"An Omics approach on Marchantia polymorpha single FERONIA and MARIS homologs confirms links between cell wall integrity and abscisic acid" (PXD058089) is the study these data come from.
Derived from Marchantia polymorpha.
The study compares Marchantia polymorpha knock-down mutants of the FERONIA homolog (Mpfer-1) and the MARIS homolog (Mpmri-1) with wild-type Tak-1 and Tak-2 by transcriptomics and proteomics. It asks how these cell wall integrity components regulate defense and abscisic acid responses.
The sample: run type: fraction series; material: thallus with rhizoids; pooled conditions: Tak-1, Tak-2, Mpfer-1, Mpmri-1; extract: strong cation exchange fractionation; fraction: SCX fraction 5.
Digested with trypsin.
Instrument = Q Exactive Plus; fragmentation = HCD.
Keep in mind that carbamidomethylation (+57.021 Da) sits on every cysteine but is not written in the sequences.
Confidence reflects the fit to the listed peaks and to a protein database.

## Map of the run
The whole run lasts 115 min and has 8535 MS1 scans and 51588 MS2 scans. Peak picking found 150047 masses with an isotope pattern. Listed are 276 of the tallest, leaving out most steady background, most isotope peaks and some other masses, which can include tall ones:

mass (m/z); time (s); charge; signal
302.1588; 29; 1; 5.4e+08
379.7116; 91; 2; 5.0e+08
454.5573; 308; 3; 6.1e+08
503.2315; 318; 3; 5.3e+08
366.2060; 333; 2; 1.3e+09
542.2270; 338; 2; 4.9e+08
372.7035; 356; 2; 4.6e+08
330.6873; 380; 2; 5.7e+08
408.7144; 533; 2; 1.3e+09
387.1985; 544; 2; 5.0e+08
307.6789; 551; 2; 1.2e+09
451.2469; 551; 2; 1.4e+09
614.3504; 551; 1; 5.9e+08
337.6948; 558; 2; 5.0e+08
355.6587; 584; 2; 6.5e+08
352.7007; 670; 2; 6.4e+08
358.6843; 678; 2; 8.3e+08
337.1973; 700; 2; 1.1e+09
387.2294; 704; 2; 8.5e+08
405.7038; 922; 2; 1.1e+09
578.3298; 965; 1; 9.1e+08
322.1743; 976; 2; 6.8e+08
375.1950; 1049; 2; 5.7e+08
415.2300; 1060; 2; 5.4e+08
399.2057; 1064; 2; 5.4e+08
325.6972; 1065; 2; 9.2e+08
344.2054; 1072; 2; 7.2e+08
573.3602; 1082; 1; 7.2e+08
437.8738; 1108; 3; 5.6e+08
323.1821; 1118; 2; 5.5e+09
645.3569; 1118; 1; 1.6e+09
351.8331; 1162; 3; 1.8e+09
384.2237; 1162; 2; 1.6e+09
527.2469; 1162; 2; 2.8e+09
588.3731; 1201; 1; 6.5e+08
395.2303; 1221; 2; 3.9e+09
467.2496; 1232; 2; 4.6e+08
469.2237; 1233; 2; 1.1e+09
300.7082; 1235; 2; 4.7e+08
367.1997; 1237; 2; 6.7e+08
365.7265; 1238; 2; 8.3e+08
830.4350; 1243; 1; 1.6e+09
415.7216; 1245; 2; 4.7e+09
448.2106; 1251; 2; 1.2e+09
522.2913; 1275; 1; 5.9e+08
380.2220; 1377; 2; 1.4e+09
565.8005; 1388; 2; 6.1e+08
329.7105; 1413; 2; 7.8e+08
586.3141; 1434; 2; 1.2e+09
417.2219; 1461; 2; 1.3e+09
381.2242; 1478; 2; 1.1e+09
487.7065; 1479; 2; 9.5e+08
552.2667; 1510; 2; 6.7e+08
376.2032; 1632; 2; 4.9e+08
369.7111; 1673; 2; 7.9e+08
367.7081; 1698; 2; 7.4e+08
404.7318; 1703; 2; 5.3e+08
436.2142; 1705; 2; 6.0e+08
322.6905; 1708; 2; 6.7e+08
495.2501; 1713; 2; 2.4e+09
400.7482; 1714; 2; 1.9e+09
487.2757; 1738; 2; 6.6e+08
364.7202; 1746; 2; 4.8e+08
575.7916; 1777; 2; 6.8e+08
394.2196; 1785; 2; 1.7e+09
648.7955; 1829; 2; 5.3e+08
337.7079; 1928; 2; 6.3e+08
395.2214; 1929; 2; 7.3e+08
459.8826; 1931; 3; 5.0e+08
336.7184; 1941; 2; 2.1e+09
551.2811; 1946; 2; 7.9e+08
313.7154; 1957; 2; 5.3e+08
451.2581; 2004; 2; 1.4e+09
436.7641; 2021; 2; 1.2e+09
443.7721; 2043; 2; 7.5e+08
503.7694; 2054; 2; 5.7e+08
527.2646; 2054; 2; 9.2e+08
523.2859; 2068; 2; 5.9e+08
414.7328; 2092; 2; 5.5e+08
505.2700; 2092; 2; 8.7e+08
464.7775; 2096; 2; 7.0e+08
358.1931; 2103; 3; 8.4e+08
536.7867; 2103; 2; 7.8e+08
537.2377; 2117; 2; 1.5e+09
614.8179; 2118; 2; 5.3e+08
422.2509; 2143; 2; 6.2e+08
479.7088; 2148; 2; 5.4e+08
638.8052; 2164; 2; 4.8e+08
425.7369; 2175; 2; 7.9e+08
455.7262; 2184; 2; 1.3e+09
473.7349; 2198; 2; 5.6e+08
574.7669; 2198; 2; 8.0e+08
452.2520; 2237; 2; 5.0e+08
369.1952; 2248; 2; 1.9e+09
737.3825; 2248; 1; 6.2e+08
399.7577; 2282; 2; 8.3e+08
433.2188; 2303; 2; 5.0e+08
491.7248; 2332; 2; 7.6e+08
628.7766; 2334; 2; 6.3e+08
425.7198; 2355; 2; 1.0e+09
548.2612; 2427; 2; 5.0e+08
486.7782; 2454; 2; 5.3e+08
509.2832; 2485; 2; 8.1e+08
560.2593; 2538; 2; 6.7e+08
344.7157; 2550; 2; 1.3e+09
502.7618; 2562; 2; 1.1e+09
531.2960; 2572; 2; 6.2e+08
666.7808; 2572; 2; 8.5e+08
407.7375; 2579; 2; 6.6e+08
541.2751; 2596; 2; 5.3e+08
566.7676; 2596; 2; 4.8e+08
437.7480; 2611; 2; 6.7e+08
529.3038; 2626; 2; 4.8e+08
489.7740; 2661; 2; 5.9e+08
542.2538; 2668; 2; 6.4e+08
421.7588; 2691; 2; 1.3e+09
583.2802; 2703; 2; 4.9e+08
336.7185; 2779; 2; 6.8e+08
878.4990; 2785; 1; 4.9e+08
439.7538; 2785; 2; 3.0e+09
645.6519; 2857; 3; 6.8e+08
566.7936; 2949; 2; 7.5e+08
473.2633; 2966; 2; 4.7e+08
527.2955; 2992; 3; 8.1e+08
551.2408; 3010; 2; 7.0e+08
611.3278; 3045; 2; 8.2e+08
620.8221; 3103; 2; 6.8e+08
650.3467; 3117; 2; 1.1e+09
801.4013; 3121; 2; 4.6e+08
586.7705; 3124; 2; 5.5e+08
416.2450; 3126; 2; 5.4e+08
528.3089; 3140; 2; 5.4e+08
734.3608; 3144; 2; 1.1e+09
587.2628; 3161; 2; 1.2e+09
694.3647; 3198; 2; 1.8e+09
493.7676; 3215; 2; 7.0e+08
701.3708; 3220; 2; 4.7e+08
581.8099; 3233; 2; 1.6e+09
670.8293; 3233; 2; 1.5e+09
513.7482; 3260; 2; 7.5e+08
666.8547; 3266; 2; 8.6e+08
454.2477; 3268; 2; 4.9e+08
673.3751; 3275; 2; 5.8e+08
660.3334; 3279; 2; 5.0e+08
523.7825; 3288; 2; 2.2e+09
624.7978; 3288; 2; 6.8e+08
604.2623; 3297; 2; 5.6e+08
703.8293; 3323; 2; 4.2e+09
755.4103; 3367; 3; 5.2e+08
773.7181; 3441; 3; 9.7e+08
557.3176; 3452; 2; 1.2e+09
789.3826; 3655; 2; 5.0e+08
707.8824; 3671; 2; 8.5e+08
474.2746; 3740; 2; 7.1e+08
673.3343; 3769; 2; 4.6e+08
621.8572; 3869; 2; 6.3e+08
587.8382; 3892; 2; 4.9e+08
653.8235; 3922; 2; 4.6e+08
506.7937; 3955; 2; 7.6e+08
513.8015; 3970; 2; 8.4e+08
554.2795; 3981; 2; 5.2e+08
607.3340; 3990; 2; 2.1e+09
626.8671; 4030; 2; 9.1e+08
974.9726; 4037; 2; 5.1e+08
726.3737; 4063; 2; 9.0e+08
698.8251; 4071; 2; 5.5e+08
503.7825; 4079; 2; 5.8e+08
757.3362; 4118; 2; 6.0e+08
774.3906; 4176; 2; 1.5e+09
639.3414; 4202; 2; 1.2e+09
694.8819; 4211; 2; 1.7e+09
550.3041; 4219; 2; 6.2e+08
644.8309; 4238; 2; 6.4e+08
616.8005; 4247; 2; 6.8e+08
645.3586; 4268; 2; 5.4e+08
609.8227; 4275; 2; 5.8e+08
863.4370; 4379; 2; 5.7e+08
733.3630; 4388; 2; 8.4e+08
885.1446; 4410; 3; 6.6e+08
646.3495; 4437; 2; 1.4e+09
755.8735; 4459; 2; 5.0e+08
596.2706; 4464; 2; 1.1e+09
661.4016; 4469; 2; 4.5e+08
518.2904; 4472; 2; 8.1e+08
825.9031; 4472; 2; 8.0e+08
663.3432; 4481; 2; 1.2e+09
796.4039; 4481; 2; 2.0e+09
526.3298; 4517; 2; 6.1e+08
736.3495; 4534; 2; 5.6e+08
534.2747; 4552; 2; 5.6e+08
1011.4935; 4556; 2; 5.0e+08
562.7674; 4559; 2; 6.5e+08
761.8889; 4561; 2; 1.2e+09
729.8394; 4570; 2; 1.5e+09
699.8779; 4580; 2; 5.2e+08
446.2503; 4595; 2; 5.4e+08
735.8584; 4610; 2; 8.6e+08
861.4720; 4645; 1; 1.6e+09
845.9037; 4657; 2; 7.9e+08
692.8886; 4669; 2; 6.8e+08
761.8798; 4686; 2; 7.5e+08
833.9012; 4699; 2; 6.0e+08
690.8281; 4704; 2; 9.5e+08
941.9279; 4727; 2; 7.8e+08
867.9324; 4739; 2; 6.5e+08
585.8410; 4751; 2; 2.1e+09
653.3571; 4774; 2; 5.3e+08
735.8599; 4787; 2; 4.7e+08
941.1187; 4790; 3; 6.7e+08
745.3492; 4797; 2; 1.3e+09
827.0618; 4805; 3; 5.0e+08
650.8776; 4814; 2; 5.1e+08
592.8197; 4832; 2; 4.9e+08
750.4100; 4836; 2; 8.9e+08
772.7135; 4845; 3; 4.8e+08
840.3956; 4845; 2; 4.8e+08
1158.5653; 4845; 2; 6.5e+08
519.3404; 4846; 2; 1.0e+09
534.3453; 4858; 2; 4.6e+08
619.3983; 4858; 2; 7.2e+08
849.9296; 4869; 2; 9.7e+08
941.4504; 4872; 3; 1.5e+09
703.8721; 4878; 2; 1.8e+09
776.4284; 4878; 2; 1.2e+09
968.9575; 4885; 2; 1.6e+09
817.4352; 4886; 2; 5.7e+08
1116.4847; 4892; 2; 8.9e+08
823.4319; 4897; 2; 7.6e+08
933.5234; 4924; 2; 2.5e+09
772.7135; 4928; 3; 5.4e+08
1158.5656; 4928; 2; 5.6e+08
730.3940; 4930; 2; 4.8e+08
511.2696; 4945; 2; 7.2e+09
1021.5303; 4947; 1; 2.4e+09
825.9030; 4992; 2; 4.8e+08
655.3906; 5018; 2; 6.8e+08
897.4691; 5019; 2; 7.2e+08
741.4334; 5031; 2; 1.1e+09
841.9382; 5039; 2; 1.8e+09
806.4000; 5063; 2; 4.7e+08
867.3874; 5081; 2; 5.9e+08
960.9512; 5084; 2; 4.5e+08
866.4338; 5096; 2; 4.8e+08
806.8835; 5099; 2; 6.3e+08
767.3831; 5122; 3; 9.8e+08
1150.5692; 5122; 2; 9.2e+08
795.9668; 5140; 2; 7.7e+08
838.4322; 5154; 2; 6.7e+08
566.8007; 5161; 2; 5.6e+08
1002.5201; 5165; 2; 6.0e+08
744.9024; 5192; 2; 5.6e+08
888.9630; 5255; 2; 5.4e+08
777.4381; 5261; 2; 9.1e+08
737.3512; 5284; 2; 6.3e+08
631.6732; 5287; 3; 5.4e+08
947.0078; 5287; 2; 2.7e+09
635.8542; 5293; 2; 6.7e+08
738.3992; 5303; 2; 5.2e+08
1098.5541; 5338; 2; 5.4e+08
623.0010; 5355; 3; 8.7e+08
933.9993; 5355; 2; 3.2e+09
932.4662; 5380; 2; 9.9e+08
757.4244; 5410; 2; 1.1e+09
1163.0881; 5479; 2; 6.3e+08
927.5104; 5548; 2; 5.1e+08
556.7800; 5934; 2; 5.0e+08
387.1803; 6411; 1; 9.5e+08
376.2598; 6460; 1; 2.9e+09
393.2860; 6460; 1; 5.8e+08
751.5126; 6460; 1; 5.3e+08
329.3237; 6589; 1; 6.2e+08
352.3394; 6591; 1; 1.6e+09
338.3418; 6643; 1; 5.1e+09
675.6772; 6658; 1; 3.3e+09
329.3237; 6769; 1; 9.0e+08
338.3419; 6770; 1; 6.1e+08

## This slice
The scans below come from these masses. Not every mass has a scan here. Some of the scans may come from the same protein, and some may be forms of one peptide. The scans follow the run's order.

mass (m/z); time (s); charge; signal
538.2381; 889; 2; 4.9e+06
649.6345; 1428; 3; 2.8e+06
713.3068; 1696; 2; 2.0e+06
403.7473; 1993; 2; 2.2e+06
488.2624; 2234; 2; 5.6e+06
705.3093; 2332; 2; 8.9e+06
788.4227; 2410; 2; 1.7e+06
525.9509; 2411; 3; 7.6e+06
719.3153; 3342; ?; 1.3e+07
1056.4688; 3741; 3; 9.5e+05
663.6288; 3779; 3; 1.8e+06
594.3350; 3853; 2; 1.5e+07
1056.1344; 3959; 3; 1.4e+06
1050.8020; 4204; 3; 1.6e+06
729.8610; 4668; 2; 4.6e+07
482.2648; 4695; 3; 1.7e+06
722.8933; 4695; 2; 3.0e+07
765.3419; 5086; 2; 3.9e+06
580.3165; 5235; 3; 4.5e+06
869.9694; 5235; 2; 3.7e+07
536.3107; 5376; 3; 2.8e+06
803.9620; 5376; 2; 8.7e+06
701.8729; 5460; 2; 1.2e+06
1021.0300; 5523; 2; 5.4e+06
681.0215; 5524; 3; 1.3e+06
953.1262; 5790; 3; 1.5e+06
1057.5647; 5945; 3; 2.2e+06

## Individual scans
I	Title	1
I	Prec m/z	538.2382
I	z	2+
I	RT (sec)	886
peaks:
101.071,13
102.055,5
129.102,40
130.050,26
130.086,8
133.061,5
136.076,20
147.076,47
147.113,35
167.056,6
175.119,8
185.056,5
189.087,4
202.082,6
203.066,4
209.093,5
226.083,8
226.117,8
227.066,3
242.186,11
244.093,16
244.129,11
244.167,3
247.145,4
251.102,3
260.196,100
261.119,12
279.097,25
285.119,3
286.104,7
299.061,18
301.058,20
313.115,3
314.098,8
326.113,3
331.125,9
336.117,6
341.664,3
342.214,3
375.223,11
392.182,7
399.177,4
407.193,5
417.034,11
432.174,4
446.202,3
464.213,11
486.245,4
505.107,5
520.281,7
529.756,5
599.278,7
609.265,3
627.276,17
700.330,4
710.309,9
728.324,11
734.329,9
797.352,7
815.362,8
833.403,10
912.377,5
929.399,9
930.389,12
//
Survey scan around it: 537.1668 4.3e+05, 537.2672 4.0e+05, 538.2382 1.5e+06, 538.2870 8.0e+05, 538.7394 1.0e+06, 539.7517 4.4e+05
Candidate peptides:
- KDGYYTSNQ | confident, 99%
Peaks accounted for: 147.076 y1, 261.119 y2, 244.129 b2, 464.213 b4, 627.276 b5, 728.324 b6, 815.362 b7, 929.399 b8, 130.050 y1-NH3, 244.093 y2-NH3, 331.125 y3-NH3, 432.174 y4-NH3, 226.117 b2-H2O, 446.202 b4-H2O, 609.265 b5-H2O, 710.309 b6-H2O, 797.352 b7-H2O, 399.177 b7-H2O++, 912.377 b8-NH3, 599.278 a5, 700.330 a6, 336.117 internal DGY, 101.071 immonium Q, 136.076 immonium Y

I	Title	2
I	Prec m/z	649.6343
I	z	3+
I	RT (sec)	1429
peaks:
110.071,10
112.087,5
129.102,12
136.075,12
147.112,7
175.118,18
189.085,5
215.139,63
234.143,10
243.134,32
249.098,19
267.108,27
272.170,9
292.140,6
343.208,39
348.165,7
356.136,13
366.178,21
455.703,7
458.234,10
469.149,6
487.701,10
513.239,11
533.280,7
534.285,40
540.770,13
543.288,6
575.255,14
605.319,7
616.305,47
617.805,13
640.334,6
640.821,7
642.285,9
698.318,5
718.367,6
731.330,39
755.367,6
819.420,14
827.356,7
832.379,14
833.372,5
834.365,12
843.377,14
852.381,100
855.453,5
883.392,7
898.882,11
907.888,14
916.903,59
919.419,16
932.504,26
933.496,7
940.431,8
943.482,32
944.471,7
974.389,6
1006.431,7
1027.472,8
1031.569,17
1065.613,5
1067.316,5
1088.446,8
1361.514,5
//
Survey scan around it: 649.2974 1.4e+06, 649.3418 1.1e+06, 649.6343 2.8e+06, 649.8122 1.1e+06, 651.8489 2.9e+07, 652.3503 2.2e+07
Candidate peptides:
- IEGSRPDQGSSTDGTDAPR selected as M+1 | confident, 99%
Peaks accounted for: 175.118 y1, 272.170 y2, 343.208 y3, 458.234 y4, 616.305 y6, 731.330 y7, 832.379 y8, 919.419 y9, 1006.431 y10, 852.381 y17++, 916.903 y18++, 243.134 b2, 543.288 b5, 640.334 b6, 755.367 b7, 1027.472 b10, 843.377 y17-H2O++, 907.888 y18-H2O++, 215.139 a2, 189.085 internal ST, 112.087 immonium R-NH3

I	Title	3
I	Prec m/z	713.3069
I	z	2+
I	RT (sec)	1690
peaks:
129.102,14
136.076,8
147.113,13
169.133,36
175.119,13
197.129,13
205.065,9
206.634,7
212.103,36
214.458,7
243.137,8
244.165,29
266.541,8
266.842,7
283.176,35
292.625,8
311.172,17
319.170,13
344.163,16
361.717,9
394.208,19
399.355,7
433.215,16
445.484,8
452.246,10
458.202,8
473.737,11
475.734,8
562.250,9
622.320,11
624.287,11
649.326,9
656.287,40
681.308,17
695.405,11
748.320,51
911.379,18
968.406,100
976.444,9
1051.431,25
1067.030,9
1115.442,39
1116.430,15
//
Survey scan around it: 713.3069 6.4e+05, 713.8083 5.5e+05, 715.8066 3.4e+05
Candidate peptides:
- GGPVM(+15.99)GYGEENGSR | confident, 99%
Peaks accounted for: 175.119 y1, 319.170 y3, 433.215 y4, 562.250 y5, 748.320 y7, 911.379 y8, 968.406 y9, 1115.442 y10, 656.287 y12++, 212.103 b3, 311.172 b4, 458.202 b5, 624.287 y12-CH4SO++, 394.208 b5-CH4SO, 283.176 a4, 681.308 precursor-CH4SO++, 169.133 internal PV-CO, 197.129 internal PV, 205.065 internal M(+15.99)G, 344.163 internal PVM(+15.99), 136.076 immonium Y

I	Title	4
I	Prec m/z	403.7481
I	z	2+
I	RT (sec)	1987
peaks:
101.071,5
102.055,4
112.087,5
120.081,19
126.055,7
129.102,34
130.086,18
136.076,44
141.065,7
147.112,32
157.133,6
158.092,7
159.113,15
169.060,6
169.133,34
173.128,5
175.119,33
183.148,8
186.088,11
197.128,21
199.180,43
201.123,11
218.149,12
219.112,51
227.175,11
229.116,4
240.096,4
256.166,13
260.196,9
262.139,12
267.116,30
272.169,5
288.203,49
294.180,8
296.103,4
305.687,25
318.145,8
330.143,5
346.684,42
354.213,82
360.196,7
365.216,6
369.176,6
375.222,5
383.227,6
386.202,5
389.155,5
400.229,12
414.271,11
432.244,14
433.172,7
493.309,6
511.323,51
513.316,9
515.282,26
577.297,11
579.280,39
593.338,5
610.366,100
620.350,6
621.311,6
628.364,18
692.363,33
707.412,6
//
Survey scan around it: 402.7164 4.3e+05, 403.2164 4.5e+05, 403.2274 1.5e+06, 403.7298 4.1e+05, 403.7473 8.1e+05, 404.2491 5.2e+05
Candidate peptides:
- VPPIAGPR | confident, 99%
Peaks accounted for: 175.119 y1, 272.169 y2, 400.229 y4, 513.316 y5, 610.366 y6, 305.687 y6++, 707.412 y7, 354.213 y7++, 197.128 b2, 294.180 b3, 158.092 y1-NH3, 593.338 y6-NH3, 169.133 a2, 112.087 immonium R-NH3
Probably co-isolated: IIM(+15.99)GLDK [z=2] - 147.112 y1, 227.175 b2, 262.139 y2, 375.222 y3, 432.244 y4, 579.280 y5, 692.363 y6

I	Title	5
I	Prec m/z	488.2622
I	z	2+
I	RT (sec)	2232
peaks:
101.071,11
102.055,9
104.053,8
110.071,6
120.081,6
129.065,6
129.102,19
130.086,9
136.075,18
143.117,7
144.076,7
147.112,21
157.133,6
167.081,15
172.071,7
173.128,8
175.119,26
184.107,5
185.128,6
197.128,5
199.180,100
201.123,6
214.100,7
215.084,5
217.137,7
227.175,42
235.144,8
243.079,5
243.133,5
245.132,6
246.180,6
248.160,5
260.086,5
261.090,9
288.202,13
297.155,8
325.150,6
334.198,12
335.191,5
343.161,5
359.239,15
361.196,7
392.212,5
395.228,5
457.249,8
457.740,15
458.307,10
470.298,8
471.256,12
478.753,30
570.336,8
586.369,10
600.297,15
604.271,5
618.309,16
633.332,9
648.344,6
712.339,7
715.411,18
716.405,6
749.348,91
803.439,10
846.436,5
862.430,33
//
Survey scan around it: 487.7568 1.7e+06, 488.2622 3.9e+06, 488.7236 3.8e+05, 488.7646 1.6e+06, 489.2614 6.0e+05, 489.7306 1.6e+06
Candidate peptides:
- ILMEPGSTK | confident, 99%
Peaks accounted for: 147.112 y1, 248.160 y2, 335.191 y3, 392.212 y4, 618.309 y6, 749.348 y7, 862.430 y8, 227.175 b2, 129.102 y1-H2O, 130.086 y1-NH3, 471.256 y5-H2O, 600.297 y6-H2O, 199.180 a2, 217.137 internal LM-CO, 243.079 internal ME-H2O, 245.132 internal LM, 261.090 internal ME, 343.161 internal PGST, 102.055 immonium E, 104.053 immonium M

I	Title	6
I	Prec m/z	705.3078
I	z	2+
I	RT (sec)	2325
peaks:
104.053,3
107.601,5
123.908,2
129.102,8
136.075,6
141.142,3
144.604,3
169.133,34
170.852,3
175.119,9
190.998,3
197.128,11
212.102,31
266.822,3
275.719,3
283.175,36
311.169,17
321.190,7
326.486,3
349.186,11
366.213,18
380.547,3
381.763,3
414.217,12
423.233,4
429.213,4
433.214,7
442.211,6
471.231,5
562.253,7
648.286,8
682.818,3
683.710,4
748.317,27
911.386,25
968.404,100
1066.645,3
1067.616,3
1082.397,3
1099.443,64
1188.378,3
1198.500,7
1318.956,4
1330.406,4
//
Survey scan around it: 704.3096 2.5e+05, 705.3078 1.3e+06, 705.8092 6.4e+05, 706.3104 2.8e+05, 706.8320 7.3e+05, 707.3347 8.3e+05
Against scan 3, this peptide measures about 16.00 Da lighter. Recurring here: that scan's b3, b4, y1, y4, y5, y7, y8 and y9. Moved by the same mass, divided by the ion's charge: scan 3's b5 to 442.211, y10 to 1099.443, y12++ to 648.286.
Candidate peptides:
- GGPVMGYGEENGSR | confident, 99%
Peaks accounted for: 175.119 y1, 433.214 y4, 562.253 y5, 748.317 y7, 911.386 y8, 968.404 y9, 1099.443 y10, 1198.500 y11, 648.286 y12++, 212.102 b3, 311.169 b4, 442.211 b5, 283.175 a4, 414.217 a5, 169.133 internal PV-CO, 197.128 internal PV, 104.053 immonium M, 136.075 immonium Y

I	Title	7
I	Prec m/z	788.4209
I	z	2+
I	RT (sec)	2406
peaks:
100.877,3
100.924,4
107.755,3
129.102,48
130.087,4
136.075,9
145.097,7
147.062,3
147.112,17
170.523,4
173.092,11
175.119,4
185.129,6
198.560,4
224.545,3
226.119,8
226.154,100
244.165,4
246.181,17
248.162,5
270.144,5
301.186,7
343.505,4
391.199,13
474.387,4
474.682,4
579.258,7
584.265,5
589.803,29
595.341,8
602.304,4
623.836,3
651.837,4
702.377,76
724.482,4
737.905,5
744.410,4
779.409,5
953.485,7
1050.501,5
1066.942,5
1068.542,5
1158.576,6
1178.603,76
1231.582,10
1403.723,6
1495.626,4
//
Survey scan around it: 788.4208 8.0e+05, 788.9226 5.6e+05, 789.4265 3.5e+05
Candidate peptides:
- TAPKPQSGVDSYVVK | confident, 99%
Peaks accounted for: 147.112 y1, 246.181 y2, 595.341 y5, 953.485 y9, 1178.603 y11, 589.803 y11++, 702.377 y13++, 737.905 y14++, 173.092 b2, 270.144 b3, 1068.542 b11, 1231.582 b12, 129.102 y1-H2O, 130.087 y1-NH3, 145.097 a2, 779.409 precursor-H2O++, 226.119 internal PQ, 226.154 internal PK, 584.265 internal PQSGVD, 136.075 immonium Y

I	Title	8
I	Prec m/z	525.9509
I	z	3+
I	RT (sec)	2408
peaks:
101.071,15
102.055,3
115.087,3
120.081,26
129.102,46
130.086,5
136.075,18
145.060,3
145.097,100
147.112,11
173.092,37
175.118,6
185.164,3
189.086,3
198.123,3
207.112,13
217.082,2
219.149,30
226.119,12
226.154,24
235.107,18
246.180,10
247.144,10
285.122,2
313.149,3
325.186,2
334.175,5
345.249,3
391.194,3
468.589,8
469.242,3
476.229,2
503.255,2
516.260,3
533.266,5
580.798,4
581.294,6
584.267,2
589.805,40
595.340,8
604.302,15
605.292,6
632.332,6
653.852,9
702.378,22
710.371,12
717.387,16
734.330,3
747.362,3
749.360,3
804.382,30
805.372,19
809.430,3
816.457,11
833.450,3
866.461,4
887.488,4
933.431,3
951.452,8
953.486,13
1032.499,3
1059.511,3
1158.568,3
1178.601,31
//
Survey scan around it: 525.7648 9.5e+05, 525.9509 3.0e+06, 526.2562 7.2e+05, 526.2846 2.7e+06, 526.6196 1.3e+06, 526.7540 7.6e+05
The same neutral mass as scan 7, in a different charge state and at about the same time. The peaks in common include scan 7's b2, y1, y2, y5, y9, y11, y11++ and y13++.
Candidate peptides:
- TAPKPQSGVDSYVVK | confident, 99%
Peaks accounted for: 147.112 y1, 246.180 y2, 345.249 y3, 595.340 y5, 809.430 y7, 953.486 y9, 1178.601 y11, 589.805 y11++, 653.852 y12++, 702.378 y13++, 468.589 y13+++, 173.092 b2, 129.102 y1-H2O, 130.086 y1-NH3, 580.798 y11-H2O++, 581.294 y11-NH3++, 145.097 a2, 145.060 internal SG, 198.123 internal PQ-CO, 226.119 internal PQ, 226.154 internal PK, 313.149 internal PQS, 469.242 internal PQSGV, 584.267 internal PQSGVD, 101.071 immonium Q, 136.075 immonium Y
Probably co-isolated: YAVLTEQAR [z=2] - 175.118 y1, 235.107 b2, 334.175 b3, 503.255 y4, 604.302 y5, 717.387 y6, 816.457 y7, 887.488 y8

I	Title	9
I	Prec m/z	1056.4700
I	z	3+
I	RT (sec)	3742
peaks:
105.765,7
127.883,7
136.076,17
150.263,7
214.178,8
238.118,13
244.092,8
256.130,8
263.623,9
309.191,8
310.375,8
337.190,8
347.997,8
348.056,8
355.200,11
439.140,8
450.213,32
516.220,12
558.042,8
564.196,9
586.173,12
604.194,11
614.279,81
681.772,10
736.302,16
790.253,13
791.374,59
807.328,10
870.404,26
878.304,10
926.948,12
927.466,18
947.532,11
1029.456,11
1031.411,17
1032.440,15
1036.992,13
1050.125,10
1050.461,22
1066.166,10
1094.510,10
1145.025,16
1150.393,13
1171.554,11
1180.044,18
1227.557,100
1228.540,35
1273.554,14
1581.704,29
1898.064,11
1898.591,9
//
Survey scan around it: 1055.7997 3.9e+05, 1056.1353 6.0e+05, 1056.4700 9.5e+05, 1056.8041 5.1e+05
Candidate peptides:
- QDTEM(+15.99)GEATN(+0.98)GYIGTPGTVPVSHAGNDSGMR selected as M+1 | tentative, 50%
- QDTEM(+15.99)GEATNGYIGTPGTVPVSHAGNDSGMR selected as M+2 | doubtful, 35%
The extra dalton could be deamidation or an isotope peak.
Peaks accounted for (top candidate): 450.213 y4, 736.302 y7, 807.328 y8, 516.220 y10++, 1227.557 y12, 614.279 y12++, 791.374 y16++, 870.404 y18++, 926.948 y19++, 1036.992 y21++, 1094.510 y22++, 1145.025 y23++, 244.092 b2, 878.304 b8, 1171.554 y24-H2O++, 604.194 b5-NH3, 790.253 b7-NH3, 1050.125 precursor-H2O+++, 1050.461 precursor-NH3+++, 238.118 internal GTP-H2O, 256.130 internal GTP, 136.076 immonium Y

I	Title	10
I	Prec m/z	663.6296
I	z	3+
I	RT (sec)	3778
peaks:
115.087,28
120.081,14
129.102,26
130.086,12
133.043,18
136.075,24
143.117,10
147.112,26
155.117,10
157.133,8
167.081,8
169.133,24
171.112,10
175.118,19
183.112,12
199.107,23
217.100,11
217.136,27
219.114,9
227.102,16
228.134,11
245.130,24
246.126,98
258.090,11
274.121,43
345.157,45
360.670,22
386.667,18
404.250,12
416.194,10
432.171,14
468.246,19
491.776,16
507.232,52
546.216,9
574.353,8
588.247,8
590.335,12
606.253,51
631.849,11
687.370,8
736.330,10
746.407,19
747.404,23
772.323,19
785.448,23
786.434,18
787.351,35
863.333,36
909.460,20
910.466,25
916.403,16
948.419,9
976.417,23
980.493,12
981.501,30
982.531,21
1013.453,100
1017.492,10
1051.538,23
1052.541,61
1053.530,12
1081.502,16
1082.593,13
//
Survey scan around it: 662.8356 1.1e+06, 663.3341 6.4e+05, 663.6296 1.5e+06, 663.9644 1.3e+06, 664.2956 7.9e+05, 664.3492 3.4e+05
Candidate peptides:
- KTDTCPCIPEGFDGTYK | confident, 99%
Peaks accounted for: 147.112 y1, 468.246 y4, 787.351 y7, 916.403 y8, 1013.453 y9, 507.232 y9++, 772.323 y13++, 606.253 b5, 863.333 b7, 432.171 b7++, 976.417 b8, 129.102 y1-H2O, 130.086 y1-NH3, 588.247 b5-H2O, 948.419 a8, 546.216 internal PEGFD, 120.081 immonium F, 133.043 immonium C(cam), 136.075 immonium Y
Probably co-isolated: CLAAYGDAVSAVK [z=2] - 274.121 b2, 345.157 b3, 404.250 y4, 416.194 b4, 574.353 y6, 746.407 y8, 909.460 y9, 1051.538 y11

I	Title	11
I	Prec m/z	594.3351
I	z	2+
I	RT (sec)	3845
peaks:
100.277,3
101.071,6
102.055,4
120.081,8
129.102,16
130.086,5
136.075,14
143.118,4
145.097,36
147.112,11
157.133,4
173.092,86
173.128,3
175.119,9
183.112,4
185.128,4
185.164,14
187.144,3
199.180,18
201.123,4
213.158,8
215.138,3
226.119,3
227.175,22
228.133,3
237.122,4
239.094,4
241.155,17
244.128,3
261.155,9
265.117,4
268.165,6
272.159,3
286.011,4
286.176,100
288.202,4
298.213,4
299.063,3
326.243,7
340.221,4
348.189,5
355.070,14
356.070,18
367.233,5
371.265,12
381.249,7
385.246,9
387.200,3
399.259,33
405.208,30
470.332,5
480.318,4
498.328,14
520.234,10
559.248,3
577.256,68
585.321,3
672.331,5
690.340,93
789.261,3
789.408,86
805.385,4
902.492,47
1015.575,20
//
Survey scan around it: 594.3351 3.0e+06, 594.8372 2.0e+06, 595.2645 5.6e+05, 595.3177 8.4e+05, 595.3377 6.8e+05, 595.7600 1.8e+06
Candidate peptides:
- TALLVIGDGSNK | confident, 99%
Peaks accounted for: 147.112 y1, 261.155 y2, 348.189 y3, 405.208 y4, 520.234 y5, 577.256 y6, 690.340 y7, 789.408 y8, 902.492 y9, 1015.575 y10, 173.092 b2, 286.176 b3, 399.259 b4, 498.328 b5, 129.102 y1-H2O, 130.086 y1-NH3, 244.128 y2-NH3, 387.200 y4-H2O, 559.248 y6-H2O, 672.331 y7-H2O, 268.165 b3-H2O, 381.249 b4-H2O, 480.318 b5-H2O, 145.097 a2, 371.265 a4, 470.332 a5, 157.133 internal AL-CO, 185.128 internal AL, 185.164 internal LV-CO, 199.180 internal LL-CO, 213.158 internal LV, 227.175 internal LL, 298.213 internal ALL, 326.243 internal LLV

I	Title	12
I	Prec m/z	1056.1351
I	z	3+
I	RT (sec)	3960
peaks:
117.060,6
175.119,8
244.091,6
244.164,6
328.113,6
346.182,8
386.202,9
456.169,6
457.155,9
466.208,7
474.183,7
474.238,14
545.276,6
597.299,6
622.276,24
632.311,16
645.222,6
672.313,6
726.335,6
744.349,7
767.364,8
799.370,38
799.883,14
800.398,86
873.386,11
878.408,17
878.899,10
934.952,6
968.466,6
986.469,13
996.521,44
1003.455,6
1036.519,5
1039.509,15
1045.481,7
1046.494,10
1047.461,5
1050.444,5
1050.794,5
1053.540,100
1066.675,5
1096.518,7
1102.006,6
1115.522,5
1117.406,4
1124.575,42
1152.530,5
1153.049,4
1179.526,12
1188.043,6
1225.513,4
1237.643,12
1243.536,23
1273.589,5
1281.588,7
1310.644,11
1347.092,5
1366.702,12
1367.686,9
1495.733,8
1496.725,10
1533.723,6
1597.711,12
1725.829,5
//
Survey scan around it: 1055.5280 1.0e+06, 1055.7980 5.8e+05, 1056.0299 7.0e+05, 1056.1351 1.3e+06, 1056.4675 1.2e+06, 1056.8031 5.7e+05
Candidate peptides:
- QDTEMGEATNGYIGTPGTVPVSHAGNDSGM(+15.99)R selected as M+1 | fairly confident, 90%
Peaks accounted for: 175.119 y1, 466.208 y4, 1243.536 y12, 622.276 y12++, 1597.711 y16, 799.370 y16++, 878.408 y18++, 934.952 y19++, 1102.006 y22++, 1152.530 y23++, 1188.043 y24++, 244.091 b2, 474.183 b4, 1179.526 y24-NH3++, 328.113 b3-NH3, 456.169 b4-H2O, 457.155 b4-NH3, 645.222 b6-NH3, 1117.406 b11-NH3

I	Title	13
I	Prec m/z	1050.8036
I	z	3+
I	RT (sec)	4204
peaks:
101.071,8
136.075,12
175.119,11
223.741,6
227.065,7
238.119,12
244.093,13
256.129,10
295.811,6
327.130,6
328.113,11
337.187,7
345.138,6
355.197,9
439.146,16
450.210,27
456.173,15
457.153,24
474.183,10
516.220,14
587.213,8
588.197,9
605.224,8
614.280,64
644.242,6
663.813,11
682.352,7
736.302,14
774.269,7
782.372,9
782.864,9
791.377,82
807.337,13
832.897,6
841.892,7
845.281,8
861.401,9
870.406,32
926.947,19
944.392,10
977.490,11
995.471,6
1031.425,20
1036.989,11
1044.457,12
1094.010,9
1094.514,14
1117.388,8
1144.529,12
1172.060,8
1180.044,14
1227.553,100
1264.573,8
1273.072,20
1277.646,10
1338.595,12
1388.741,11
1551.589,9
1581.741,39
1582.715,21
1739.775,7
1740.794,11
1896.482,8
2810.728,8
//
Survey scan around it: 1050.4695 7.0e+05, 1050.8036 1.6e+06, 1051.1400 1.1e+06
Candidate peptides:
- QDTEMGEATNGYIGTPGTVPVSHAGNDSGMR selected as M+1 | confident, 99%
Peaks accounted for: 175.119 y1, 450.210 y4, 736.302 y7, 807.337 y8, 944.392 y9, 1031.425 y10, 516.220 y10++, 1227.553 y12, 614.280 y12++, 663.813 y13++, 1581.741 y16, 791.377 y16++, 841.892 y17++, 1739.775 y18, 870.406 y18++, 926.947 y19++, 1036.989 y21++, 1094.010 y22++, 1144.529 y23++, 1180.044 y24++, 1273.072 y26++, 1338.595 y27++, 244.093 b2, 345.138 b3, 474.183 b4, 605.224 b5, 782.372 y16-H2O++, 782.864 y16-NH3++, 832.897 y17-H2O++, 861.401 y18-H2O++, 1264.573 y26-NH3++, 227.065 b2-NH3, 327.130 b3-H2O, 328.113 b3-NH3, 456.173 b4-H2O, 457.153 b4-NH3, 587.213 b5-H2O, 588.197 b5-NH3, 644.242 b6-H2O, 774.269 b7-NH3, 845.281 b8-NH3, 1117.388 b11-NH3, 1551.589 b15-NH3, 101.071 a1, 1044.457 precursor-H2O+++, 238.119 internal GTP-H2O, 256.129 internal GTP, 355.197 internal PGTV, 136.075 immonium Y, 1094.514 y22++ isotope

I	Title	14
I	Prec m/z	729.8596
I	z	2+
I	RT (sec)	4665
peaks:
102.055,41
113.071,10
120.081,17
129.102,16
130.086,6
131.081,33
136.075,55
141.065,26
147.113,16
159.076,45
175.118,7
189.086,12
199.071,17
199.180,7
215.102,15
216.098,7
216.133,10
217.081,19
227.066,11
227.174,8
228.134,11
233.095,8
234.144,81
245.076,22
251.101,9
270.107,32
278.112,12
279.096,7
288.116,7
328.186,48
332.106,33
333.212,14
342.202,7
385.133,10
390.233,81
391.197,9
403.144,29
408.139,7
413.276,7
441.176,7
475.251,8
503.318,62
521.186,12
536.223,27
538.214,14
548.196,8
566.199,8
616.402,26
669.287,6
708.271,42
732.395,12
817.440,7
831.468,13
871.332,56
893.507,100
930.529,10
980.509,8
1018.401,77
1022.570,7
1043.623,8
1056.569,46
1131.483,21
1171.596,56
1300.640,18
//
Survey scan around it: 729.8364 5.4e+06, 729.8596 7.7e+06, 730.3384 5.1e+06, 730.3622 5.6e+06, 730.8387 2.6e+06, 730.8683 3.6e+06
Candidate peptides: no peptide assigned

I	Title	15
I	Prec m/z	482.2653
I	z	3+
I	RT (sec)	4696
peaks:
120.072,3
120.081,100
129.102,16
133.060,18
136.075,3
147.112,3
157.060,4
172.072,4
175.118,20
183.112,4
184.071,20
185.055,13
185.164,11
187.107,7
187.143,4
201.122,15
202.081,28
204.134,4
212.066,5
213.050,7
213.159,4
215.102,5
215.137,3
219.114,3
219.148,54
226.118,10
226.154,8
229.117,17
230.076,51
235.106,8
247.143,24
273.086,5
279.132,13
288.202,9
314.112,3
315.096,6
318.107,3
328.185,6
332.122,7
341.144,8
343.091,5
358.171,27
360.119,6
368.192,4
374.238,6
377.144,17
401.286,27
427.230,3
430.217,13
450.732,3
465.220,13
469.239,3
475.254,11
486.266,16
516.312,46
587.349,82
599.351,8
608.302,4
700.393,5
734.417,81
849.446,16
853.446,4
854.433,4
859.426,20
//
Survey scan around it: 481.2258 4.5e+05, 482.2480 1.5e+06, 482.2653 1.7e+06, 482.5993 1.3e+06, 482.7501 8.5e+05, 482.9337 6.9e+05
Candidate peptides:
- FVIDVGNTLKPQN | confident, 99%
Peaks accounted for: 133.060 y1, 358.171 y3, 486.266 y4, 599.351 y5, 700.393 y6, 247.143 b2, 475.254 b4, 341.144 y3-NH3, 469.239 y4-NH3, 853.446 y8-H2O, 854.433 y8-NH3, 427.230 y8-H2O++, 219.148 a2, 328.185 internal VID, 120.081 immonium F
Probably co-isolated: NDFADLLR [z=2] - 175.118 y1, 230.076 b2, 288.202 y2, 377.144 b3, 401.286 y3, 516.312 y4, 587.349 y5, 734.417 y6, 849.446 y7

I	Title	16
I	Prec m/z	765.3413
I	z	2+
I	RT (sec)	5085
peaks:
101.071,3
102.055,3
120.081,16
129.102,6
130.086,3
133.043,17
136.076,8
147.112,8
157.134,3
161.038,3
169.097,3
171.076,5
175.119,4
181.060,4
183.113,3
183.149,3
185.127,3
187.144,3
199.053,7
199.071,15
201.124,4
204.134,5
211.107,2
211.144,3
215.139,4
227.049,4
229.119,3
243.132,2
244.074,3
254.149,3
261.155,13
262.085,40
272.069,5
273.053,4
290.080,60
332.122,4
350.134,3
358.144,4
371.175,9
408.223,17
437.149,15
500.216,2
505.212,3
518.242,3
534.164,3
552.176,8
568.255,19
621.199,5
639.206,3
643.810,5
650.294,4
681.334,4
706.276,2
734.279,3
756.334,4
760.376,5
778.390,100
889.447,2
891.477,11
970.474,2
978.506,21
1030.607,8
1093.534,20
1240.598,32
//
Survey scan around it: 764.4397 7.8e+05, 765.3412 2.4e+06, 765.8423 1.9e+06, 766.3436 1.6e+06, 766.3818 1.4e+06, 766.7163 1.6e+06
Candidate peptides:
- CEFDSLPLCFGGK | confident, 99%
Peaks accounted for: 147.112 y1, 204.134 y2, 261.155 y3, 408.223 y4, 568.255 y5, 681.334 y6, 778.390 y7, 891.477 y8, 978.506 y9, 1093.534 y10, 1240.598 y11, 290.080 b2, 437.149 b3, 552.176 b4, 639.206 b5, 129.102 y1-H2O, 130.086 y1-NH3, 272.069 b2-H2O, 534.164 b4-H2O, 621.199 b5-H2O, 734.279 b6-H2O, 133.043 a1, 262.085 a2, 756.334 precursor-H2O++, 183.113 internal SL-H2O, 183.149 internal LP-CO, 201.124 internal SL, 211.144 internal LP, 332.122 internal FDS-H2O, 350.134 internal FDS, 371.175 internal PLC, 518.242 internal PLCF, 102.055 immonium E, 120.081 immonium F

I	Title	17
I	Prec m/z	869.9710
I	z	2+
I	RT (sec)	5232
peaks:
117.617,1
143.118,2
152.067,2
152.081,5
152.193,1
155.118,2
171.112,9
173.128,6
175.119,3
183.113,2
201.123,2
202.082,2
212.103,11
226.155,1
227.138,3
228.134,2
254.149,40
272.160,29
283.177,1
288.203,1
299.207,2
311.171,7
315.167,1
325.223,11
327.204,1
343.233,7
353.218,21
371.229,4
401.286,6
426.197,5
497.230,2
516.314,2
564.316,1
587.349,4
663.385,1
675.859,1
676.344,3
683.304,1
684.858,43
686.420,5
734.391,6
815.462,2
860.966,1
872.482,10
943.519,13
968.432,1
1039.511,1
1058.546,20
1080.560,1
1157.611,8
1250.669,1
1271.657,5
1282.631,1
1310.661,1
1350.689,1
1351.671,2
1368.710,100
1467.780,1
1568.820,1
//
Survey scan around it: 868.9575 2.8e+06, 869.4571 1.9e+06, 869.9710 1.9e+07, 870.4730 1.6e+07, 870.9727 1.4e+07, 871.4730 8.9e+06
Candidate peptides:
- VATVPNVDAGEVADLLR | confident, 99%
Peaks accounted for: 175.119 y1, 288.203 y2, 401.286 y3, 516.314 y4, 587.349 y5, 686.420 y6, 815.462 y7, 872.482 y8, 943.519 y9, 1058.546 y10, 1157.611 y11, 1271.657 y12, 1368.710 y13, 684.858 y13++, 1467.780 y14, 734.391 y14++, 1568.820 y15, 171.112 b2, 272.160 b3, 371.229 b4, 1350.689 y13-H2O, 1351.671 y13-NH3, 675.859 y13-H2O++, 676.344 y13-NH3++, 254.149 b3-H2O, 353.218 b4-H2O, 564.316 b6-H2O, 663.385 b7-H2O, 143.118 a2, 343.233 a4, 860.966 precursor-H2O++, 173.128 internal TV-CO, 183.113 internal TV-H2O, 201.123 internal TV, 212.103 internal PN, 311.171 internal VPN, 426.197 internal PNVD

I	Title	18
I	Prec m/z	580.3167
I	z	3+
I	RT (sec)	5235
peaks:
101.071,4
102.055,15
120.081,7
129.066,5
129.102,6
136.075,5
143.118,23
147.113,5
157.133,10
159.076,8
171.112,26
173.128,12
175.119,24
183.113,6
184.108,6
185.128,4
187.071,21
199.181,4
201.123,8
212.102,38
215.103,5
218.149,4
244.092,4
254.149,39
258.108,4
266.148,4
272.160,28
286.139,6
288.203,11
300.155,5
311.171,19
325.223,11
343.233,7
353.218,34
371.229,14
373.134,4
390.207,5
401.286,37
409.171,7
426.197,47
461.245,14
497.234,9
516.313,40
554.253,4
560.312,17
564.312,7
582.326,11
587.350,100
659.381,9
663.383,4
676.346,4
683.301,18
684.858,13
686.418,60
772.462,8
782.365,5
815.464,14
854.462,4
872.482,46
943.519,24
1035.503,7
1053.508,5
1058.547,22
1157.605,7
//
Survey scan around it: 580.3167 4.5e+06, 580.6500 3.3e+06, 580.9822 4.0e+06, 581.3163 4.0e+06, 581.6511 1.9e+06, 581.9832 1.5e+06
The same neutral mass as scan 17, in a different charge state and at about the same time. Shared peaks include scan 17's y5, y6, y7, y8, y9, y10, y11 and y13++.
Candidate peptides:
- VATVPNVDAGEVADLLR | confident, 99%
Peaks accounted for: 175.119 y1, 288.203 y2, 401.286 y3, 516.313 y4, 587.350 y5, 686.418 y6, 815.464 y7, 872.482 y8, 943.519 y9, 1058.547 y10, 1157.605 y11, 684.858 y13++, 171.112 b2, 272.160 b3, 371.229 b4, 582.326 b6, 676.346 y13-NH3++, 254.149 b3-H2O, 353.218 b4-H2O, 564.312 b6-H2O, 663.383 b7-H2O, 1035.503 b11-H2O, 143.118 a2, 343.233 a4, 101.071 internal AG-CO, 129.066 internal AG, 159.076 internal DA-CO, 173.128 internal TV-CO, 183.113 internal TV-H2O, 184.108 internal PN-CO, 187.071 internal DA, 201.123 internal TV, 212.102 internal PN, 215.103 internal VD, 244.092 internal DAG, 258.108 internal AGE, 286.139 internal VDA, 300.155 internal EVA, 311.171 internal VPN, 373.134 internal DAGE, 426.197 internal PNVD, 497.234 internal PNVDA, 554.253 internal PNVDAG, 102.055 immonium E

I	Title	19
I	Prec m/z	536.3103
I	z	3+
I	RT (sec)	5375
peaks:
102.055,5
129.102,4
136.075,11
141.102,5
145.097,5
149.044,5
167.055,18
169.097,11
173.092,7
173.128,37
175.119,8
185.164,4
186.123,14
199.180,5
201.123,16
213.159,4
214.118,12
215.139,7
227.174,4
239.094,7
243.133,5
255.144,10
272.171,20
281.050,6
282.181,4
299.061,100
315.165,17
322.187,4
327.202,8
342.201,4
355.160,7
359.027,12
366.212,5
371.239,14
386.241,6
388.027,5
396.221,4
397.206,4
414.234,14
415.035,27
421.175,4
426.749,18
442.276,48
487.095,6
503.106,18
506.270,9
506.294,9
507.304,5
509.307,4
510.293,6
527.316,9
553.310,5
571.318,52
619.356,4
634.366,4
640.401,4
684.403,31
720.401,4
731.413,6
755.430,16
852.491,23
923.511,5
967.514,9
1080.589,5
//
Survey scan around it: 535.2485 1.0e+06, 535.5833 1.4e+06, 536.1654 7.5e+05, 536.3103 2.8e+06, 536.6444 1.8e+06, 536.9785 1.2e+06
Candidate peptides:
- SLNVLLDPALEAVPR | confident, 99%
Peaks accounted for: 175.119 y1, 272.171 y2, 371.239 y3, 186.123 y3++, 442.276 y4, 571.318 y5, 684.403 y6, 426.749 y8++, 967.514 y9, 201.123 b2, 315.165 b3, 414.234 b4, 527.316 b5, 640.401 b6, 755.430 b7, 923.511 b9, 255.144 y2-NH3, 553.310 y5-H2O, 396.221 b4-H2O, 397.206 b4-NH3, 509.307 b5-H2O, 510.293 b5-NH3, 173.128 a2, 386.241 a4, 141.102 internal PA-CO, 169.097 internal PA, 185.164 internal VL-CO, 199.180 internal LL-CO, 213.159 internal VL, 214.118 internal NV, 215.139 internal LE-CO, 227.174 internal LL, 243.133 internal LE, 282.181 internal PAL, 327.202 internal LNV, 342.201 internal LLD, 102.055 immonium E

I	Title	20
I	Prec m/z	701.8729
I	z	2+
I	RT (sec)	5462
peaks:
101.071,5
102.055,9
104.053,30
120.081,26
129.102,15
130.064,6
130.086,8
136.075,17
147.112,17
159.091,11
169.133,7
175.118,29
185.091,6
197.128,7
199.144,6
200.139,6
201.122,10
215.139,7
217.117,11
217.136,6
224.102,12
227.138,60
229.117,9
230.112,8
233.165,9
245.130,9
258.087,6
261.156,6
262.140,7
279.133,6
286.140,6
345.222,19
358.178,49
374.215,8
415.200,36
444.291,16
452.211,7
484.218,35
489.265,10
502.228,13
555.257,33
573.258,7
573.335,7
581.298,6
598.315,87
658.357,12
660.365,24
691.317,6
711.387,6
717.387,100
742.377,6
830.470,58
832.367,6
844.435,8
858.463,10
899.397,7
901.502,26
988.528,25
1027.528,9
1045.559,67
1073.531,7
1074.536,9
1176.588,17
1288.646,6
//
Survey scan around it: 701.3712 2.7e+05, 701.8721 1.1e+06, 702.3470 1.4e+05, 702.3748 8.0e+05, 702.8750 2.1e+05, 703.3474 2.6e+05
Candidate peptides:
- (+42.01)-ALMGSALGSEVGLR | confident, 99%
Peaks accounted for: 175.118 y1, 345.222 y3, 444.291 y4, 573.335 y5, 660.365 y6, 717.387 y7, 830.470 y8, 901.502 y9, 988.528 y10, 1045.559 y11, 1176.588 y12, 227.138 b2, 358.178 b3, 415.200 b4, 502.228 b5, 484.218 b5-H2O, 555.257 b6-H2O, 199.144 a2, 201.122 internal EV-CO, 217.136 internal LM-CO, 229.117 internal EV, 245.130 internal LM, 286.140 internal EVG, 102.055 immonium E, 104.053 immonium M

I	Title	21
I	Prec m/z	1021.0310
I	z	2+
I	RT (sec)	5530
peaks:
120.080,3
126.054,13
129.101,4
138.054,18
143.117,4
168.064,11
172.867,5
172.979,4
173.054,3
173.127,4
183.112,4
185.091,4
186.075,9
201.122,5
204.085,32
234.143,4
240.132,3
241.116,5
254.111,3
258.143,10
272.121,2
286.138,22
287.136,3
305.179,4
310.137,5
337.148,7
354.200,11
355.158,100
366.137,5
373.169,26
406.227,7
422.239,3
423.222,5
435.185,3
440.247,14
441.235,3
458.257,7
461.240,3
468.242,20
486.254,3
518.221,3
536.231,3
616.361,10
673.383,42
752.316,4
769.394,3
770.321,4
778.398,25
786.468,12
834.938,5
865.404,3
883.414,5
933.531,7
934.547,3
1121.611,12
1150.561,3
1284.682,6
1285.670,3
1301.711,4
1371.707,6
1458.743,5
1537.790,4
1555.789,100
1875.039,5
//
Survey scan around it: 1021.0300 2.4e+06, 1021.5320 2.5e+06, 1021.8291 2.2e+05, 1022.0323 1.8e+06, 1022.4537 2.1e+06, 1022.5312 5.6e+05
Candidate peptides:
- DGISIPSSYTSFIGPITASK | confident, 99%
Peaks accounted for: 234.143 y2, 305.179 y3, 406.227 y4, 616.361 y6, 673.383 y7, 786.468 y8, 933.531 y9, 1121.611 y11, 1284.682 y12, 1371.707 y13, 1458.743 y14, 1555.789 y15, 778.398 y15++, 834.938 y16++, 173.054 b2, 286.138 b3, 373.169 b4, 486.254 b5, 129.101 y1-H2O, 1537.790 y15-H2O, 769.394 y15-H2O++, 355.158 b4-H2O, 468.242 b5-H2O, 258.143 a3, 458.257 a5, 173.127 internal IS-CO, 183.112 internal IS-H2O, 185.091 internal PS, 201.122 internal IS, 254.111 internal PSS-H2O, 272.121 internal PSS, 435.185 internal PSSY, 536.231 internal PSSYT, 120.080 immonium F

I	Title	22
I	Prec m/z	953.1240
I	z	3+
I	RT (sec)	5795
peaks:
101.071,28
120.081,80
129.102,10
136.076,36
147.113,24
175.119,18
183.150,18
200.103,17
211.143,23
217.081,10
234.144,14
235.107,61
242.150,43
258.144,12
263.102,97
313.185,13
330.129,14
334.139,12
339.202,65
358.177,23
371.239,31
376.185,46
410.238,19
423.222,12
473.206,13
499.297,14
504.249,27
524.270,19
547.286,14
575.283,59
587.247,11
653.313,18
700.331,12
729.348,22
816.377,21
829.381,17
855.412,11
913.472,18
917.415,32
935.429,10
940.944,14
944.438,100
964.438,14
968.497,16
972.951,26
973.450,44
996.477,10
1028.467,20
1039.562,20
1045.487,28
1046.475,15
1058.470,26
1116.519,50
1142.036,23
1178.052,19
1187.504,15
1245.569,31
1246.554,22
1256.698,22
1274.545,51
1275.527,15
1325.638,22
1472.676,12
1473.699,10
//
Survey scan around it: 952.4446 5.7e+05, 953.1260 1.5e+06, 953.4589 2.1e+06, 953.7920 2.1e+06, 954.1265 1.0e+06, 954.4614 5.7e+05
Candidate peptides:
- DFLQAPLQPLM(+15.99)DNLEAQTYETFEK | confident, 99%
Peaks accounted for: 147.113 y1, 423.222 y3, 524.270 y4, 653.313 y5, 816.377 y6, 917.415 y7, 1045.487 y8, 1116.519 y9, 1245.569 y10, 1472.676 y12, 972.951 y16++, 1142.036 y19++, 263.102 b2, 376.185 b3, 504.249 b4, 575.283 b5, 913.472 b8, 129.102 y1-H2O, 258.144 y2-H2O, 1028.467 y8-NH3, 940.944 y16-CH4SO++, 964.438 y16-NH3++, 358.177 b3-H2O, 235.107 a2, 547.286 a5, 183.150 internal PL-CO, 200.103 internal QA, 211.143 internal PL, 242.150 internal LQ, 313.185 internal LQA, 339.202 internal PLQ, 410.238 internal LQAP, 473.206 internal PLM(+15.99)D, 587.247 internal PLM(+15.99)DN, 700.331 internal PLM(+15.99)DNL, 101.071 immonium Q, 120.081 immonium F, 136.076 immonium Y, 973.450 y16++ isotope

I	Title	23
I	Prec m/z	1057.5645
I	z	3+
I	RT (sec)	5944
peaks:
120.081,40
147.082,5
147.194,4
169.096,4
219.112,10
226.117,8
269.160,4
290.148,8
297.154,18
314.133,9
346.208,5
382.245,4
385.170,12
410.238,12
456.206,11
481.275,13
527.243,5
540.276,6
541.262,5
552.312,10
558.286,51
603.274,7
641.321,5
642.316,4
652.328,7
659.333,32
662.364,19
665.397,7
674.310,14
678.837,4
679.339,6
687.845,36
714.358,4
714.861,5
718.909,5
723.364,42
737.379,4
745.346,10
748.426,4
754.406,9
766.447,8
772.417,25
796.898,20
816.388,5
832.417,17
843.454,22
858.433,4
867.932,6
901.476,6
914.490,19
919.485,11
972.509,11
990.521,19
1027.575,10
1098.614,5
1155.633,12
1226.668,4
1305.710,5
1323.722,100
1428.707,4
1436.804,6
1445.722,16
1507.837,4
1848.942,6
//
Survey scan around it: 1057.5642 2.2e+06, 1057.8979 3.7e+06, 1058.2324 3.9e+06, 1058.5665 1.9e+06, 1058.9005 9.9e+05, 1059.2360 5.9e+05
Candidate peptides:
- QTGTGITIFAPTDAAFAALPAGALAALTPDQAK | confident, 99%
Peaks accounted for: 346.208 y3, 843.454 y8, 914.490 y9, 1027.575 y10, 1098.614 y11, 1155.633 y12, 1226.668 y13, 1323.722 y14, 662.364 y14++, 1436.804 y15, 718.909 y15++, 1507.837 y16, 558.286 b6, 659.333 b7, 772.417 b8, 919.485 b9, 990.521 b10, 1445.722 b15, 1305.710 y14-H2O, 540.276 b6-H2O, 541.262 b6-NH3, 641.321 b7-H2O, 754.406 b8-H2O, 901.476 b9-H2O, 972.509 b10-H2O, 1428.707 b15-NH3, 169.096 internal AP, 219.112 internal FA, 226.117 internal PAG, 290.148 internal AAF, 297.154 internal PAGA, 314.133 internal PTD, 385.170 internal APTD, 410.238 internal PAGAL, 456.206 internal PTDAA, 481.275 internal PAGALA, 603.274 internal PTDAAF, 120.081 immonium F

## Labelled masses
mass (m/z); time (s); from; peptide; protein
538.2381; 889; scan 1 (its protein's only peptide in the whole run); KDGYYTSNQ; CASP-like protein 2U1 (P0DH82) (rests on one peptide)
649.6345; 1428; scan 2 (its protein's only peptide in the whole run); IEGSRPDQGSSTDGTDAPR selected as M+1; HVA22-like protein (A0A176WAL3) (rests on one peptide)
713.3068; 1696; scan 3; GGPVM(+15.99)GYGEENGSR; RanBP2-type domain-containing protein (A0AAF6AL33)
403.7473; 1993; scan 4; VPPIAGPR; RanBP2-type domain-containing protein (A0AAF6AL33)
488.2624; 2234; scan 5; ILMEPGSTK; Apyrase (A0A176WMI0)
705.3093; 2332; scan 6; GGPVMGYGEENGSR; RanBP2-type domain-containing protein (A0AAF6AL33)
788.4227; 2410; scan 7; TAPKPQSGVDSYVVK; Apyrase (A0A176WMI0)
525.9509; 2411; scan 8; TAPKPQSGVDSYVVK; Apyrase (A0A176WMI0)
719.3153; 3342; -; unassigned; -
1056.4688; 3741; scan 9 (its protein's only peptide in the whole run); QDTEM(+15.99)GEATN(+0.98)GYIGTPGTVPVSHAGNDSGMR selected as M+1 (uncertain); CASP-like protein 2U1 (P0DH82) (rests on one peptide)
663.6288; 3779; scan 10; KTDTCPCIPEGFDGTYK; Apyrase (A0A176WMI0)
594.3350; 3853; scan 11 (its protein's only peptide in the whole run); TALLVIGDGSNK; Peptidase S9 prolyl oligopeptidase catalytic domain-containing protein (A0AAF6AZU9) (rests on one peptide)
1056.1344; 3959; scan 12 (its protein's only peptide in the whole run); QDTEMGEATNGYIGTPGTVPVSHAGNDSGM(+15.99)R selected as M+1; CASP-like protein 2U1 (P0DH82) (rests on one peptide)
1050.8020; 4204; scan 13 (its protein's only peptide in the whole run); QDTEMGEATNGYIGTPGTVPVSHAGNDSGMR selected as M+1; CASP-like protein 2U1 (P0DH82) (rests on one peptide)
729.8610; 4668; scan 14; unassigned; -
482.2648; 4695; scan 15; FVIDVGNTLKPQN; Enoyl reductase (ER) domain-containing protein (A0A176WC89)
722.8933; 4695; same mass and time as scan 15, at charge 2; FVIDVGNTLKPQN; Enoyl reductase (ER) domain-containing protein (A0A176WC89)
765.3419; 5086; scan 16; CEFDSLPLCFGGK; Enoyl reductase (ER) domain-containing protein (A0A176WC89)
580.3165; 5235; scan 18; VATVPNVDAGEVADLLR; FAS1 domain-containing protein (A0A176W425)
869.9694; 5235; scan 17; VATVPNVDAGEVADLLR; FAS1 domain-containing protein (A0A176W425)
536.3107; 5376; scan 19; SLNVLLDPALEAVPR; Apyrase (A0A176WMI0)
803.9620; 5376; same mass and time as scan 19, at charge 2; SLNVLLDPALEAVPR; Apyrase (A0A176WMI0)
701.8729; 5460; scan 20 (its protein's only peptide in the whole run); (+42.01)-ALMGSALGSEVGLR; HVA22-like protein (A0A176WAL3) (rests on one peptide)
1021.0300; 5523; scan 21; DGISIPSSYTSFIGPITASK; Protein arginine N-methyltransferase (A0A176W3E1)
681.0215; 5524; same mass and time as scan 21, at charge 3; DGISIPSSYTSFIGPITASK; Protein arginine N-methyltransferase (A0A176W3E1)
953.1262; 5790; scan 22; DFLQAPLQPLM(+15.99)DNLEAQTYETFEK; Protein arginine N-methyltransferase (A0A176W3E1)
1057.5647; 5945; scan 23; QTGTGITIFAPTDAAFAALPAGALAALTPDQAK; FAS1 domain-containing protein (A0A176W425)

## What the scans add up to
- Scans 1, 9, 12 and 13: 2 peptides of CASP-like protein 2U1 (P0DH82). These scans cover residues 3-33 and 208-216 of its 216 residues.
- Scans 2 and 20: 2 peptides of HVA22-like protein (AXG93_1028s1150, A0A176WAL3). These scans cover residues 62-75 and 232-250 of its 292 residues.
- Scans 3, 4 and 6: 2 peptides of RanBP2-type domain-containing protein (Mp_1g03400, A0AAF6AL33). These scans cover residues 175-196 of its 309 residues.
- Scans 5, 7, 8, 10 and 19: 4 peptides of Apyrase (AXG93_4689s1210, A0A176WMI0). These scans cover residues 235-243, 300-314, 415-429 and 462-478 of its 645 residues.
- Scans 15 and 16: 2 peptides of Enoyl reductase (ER) domain-containing protein (AXG93_4877s1060, A0A176WC89). These scans cover residues 304-316 and 369-381 of its 381 residues.
- Scans 17, 18 and 23: 2 peptides of FAS1 domain-containing protein (AXG93_2167s1130, A0A176W425). These scans cover residues 72-88 and 218-250 of its 585 residues.
- Scans 21 and 22: 2 peptides of Protein arginine N-methyltransferase (AXG93_2779s1050, A0A176W3E1). These scans cover residues 357-380 and 512-531 of its 687 residues.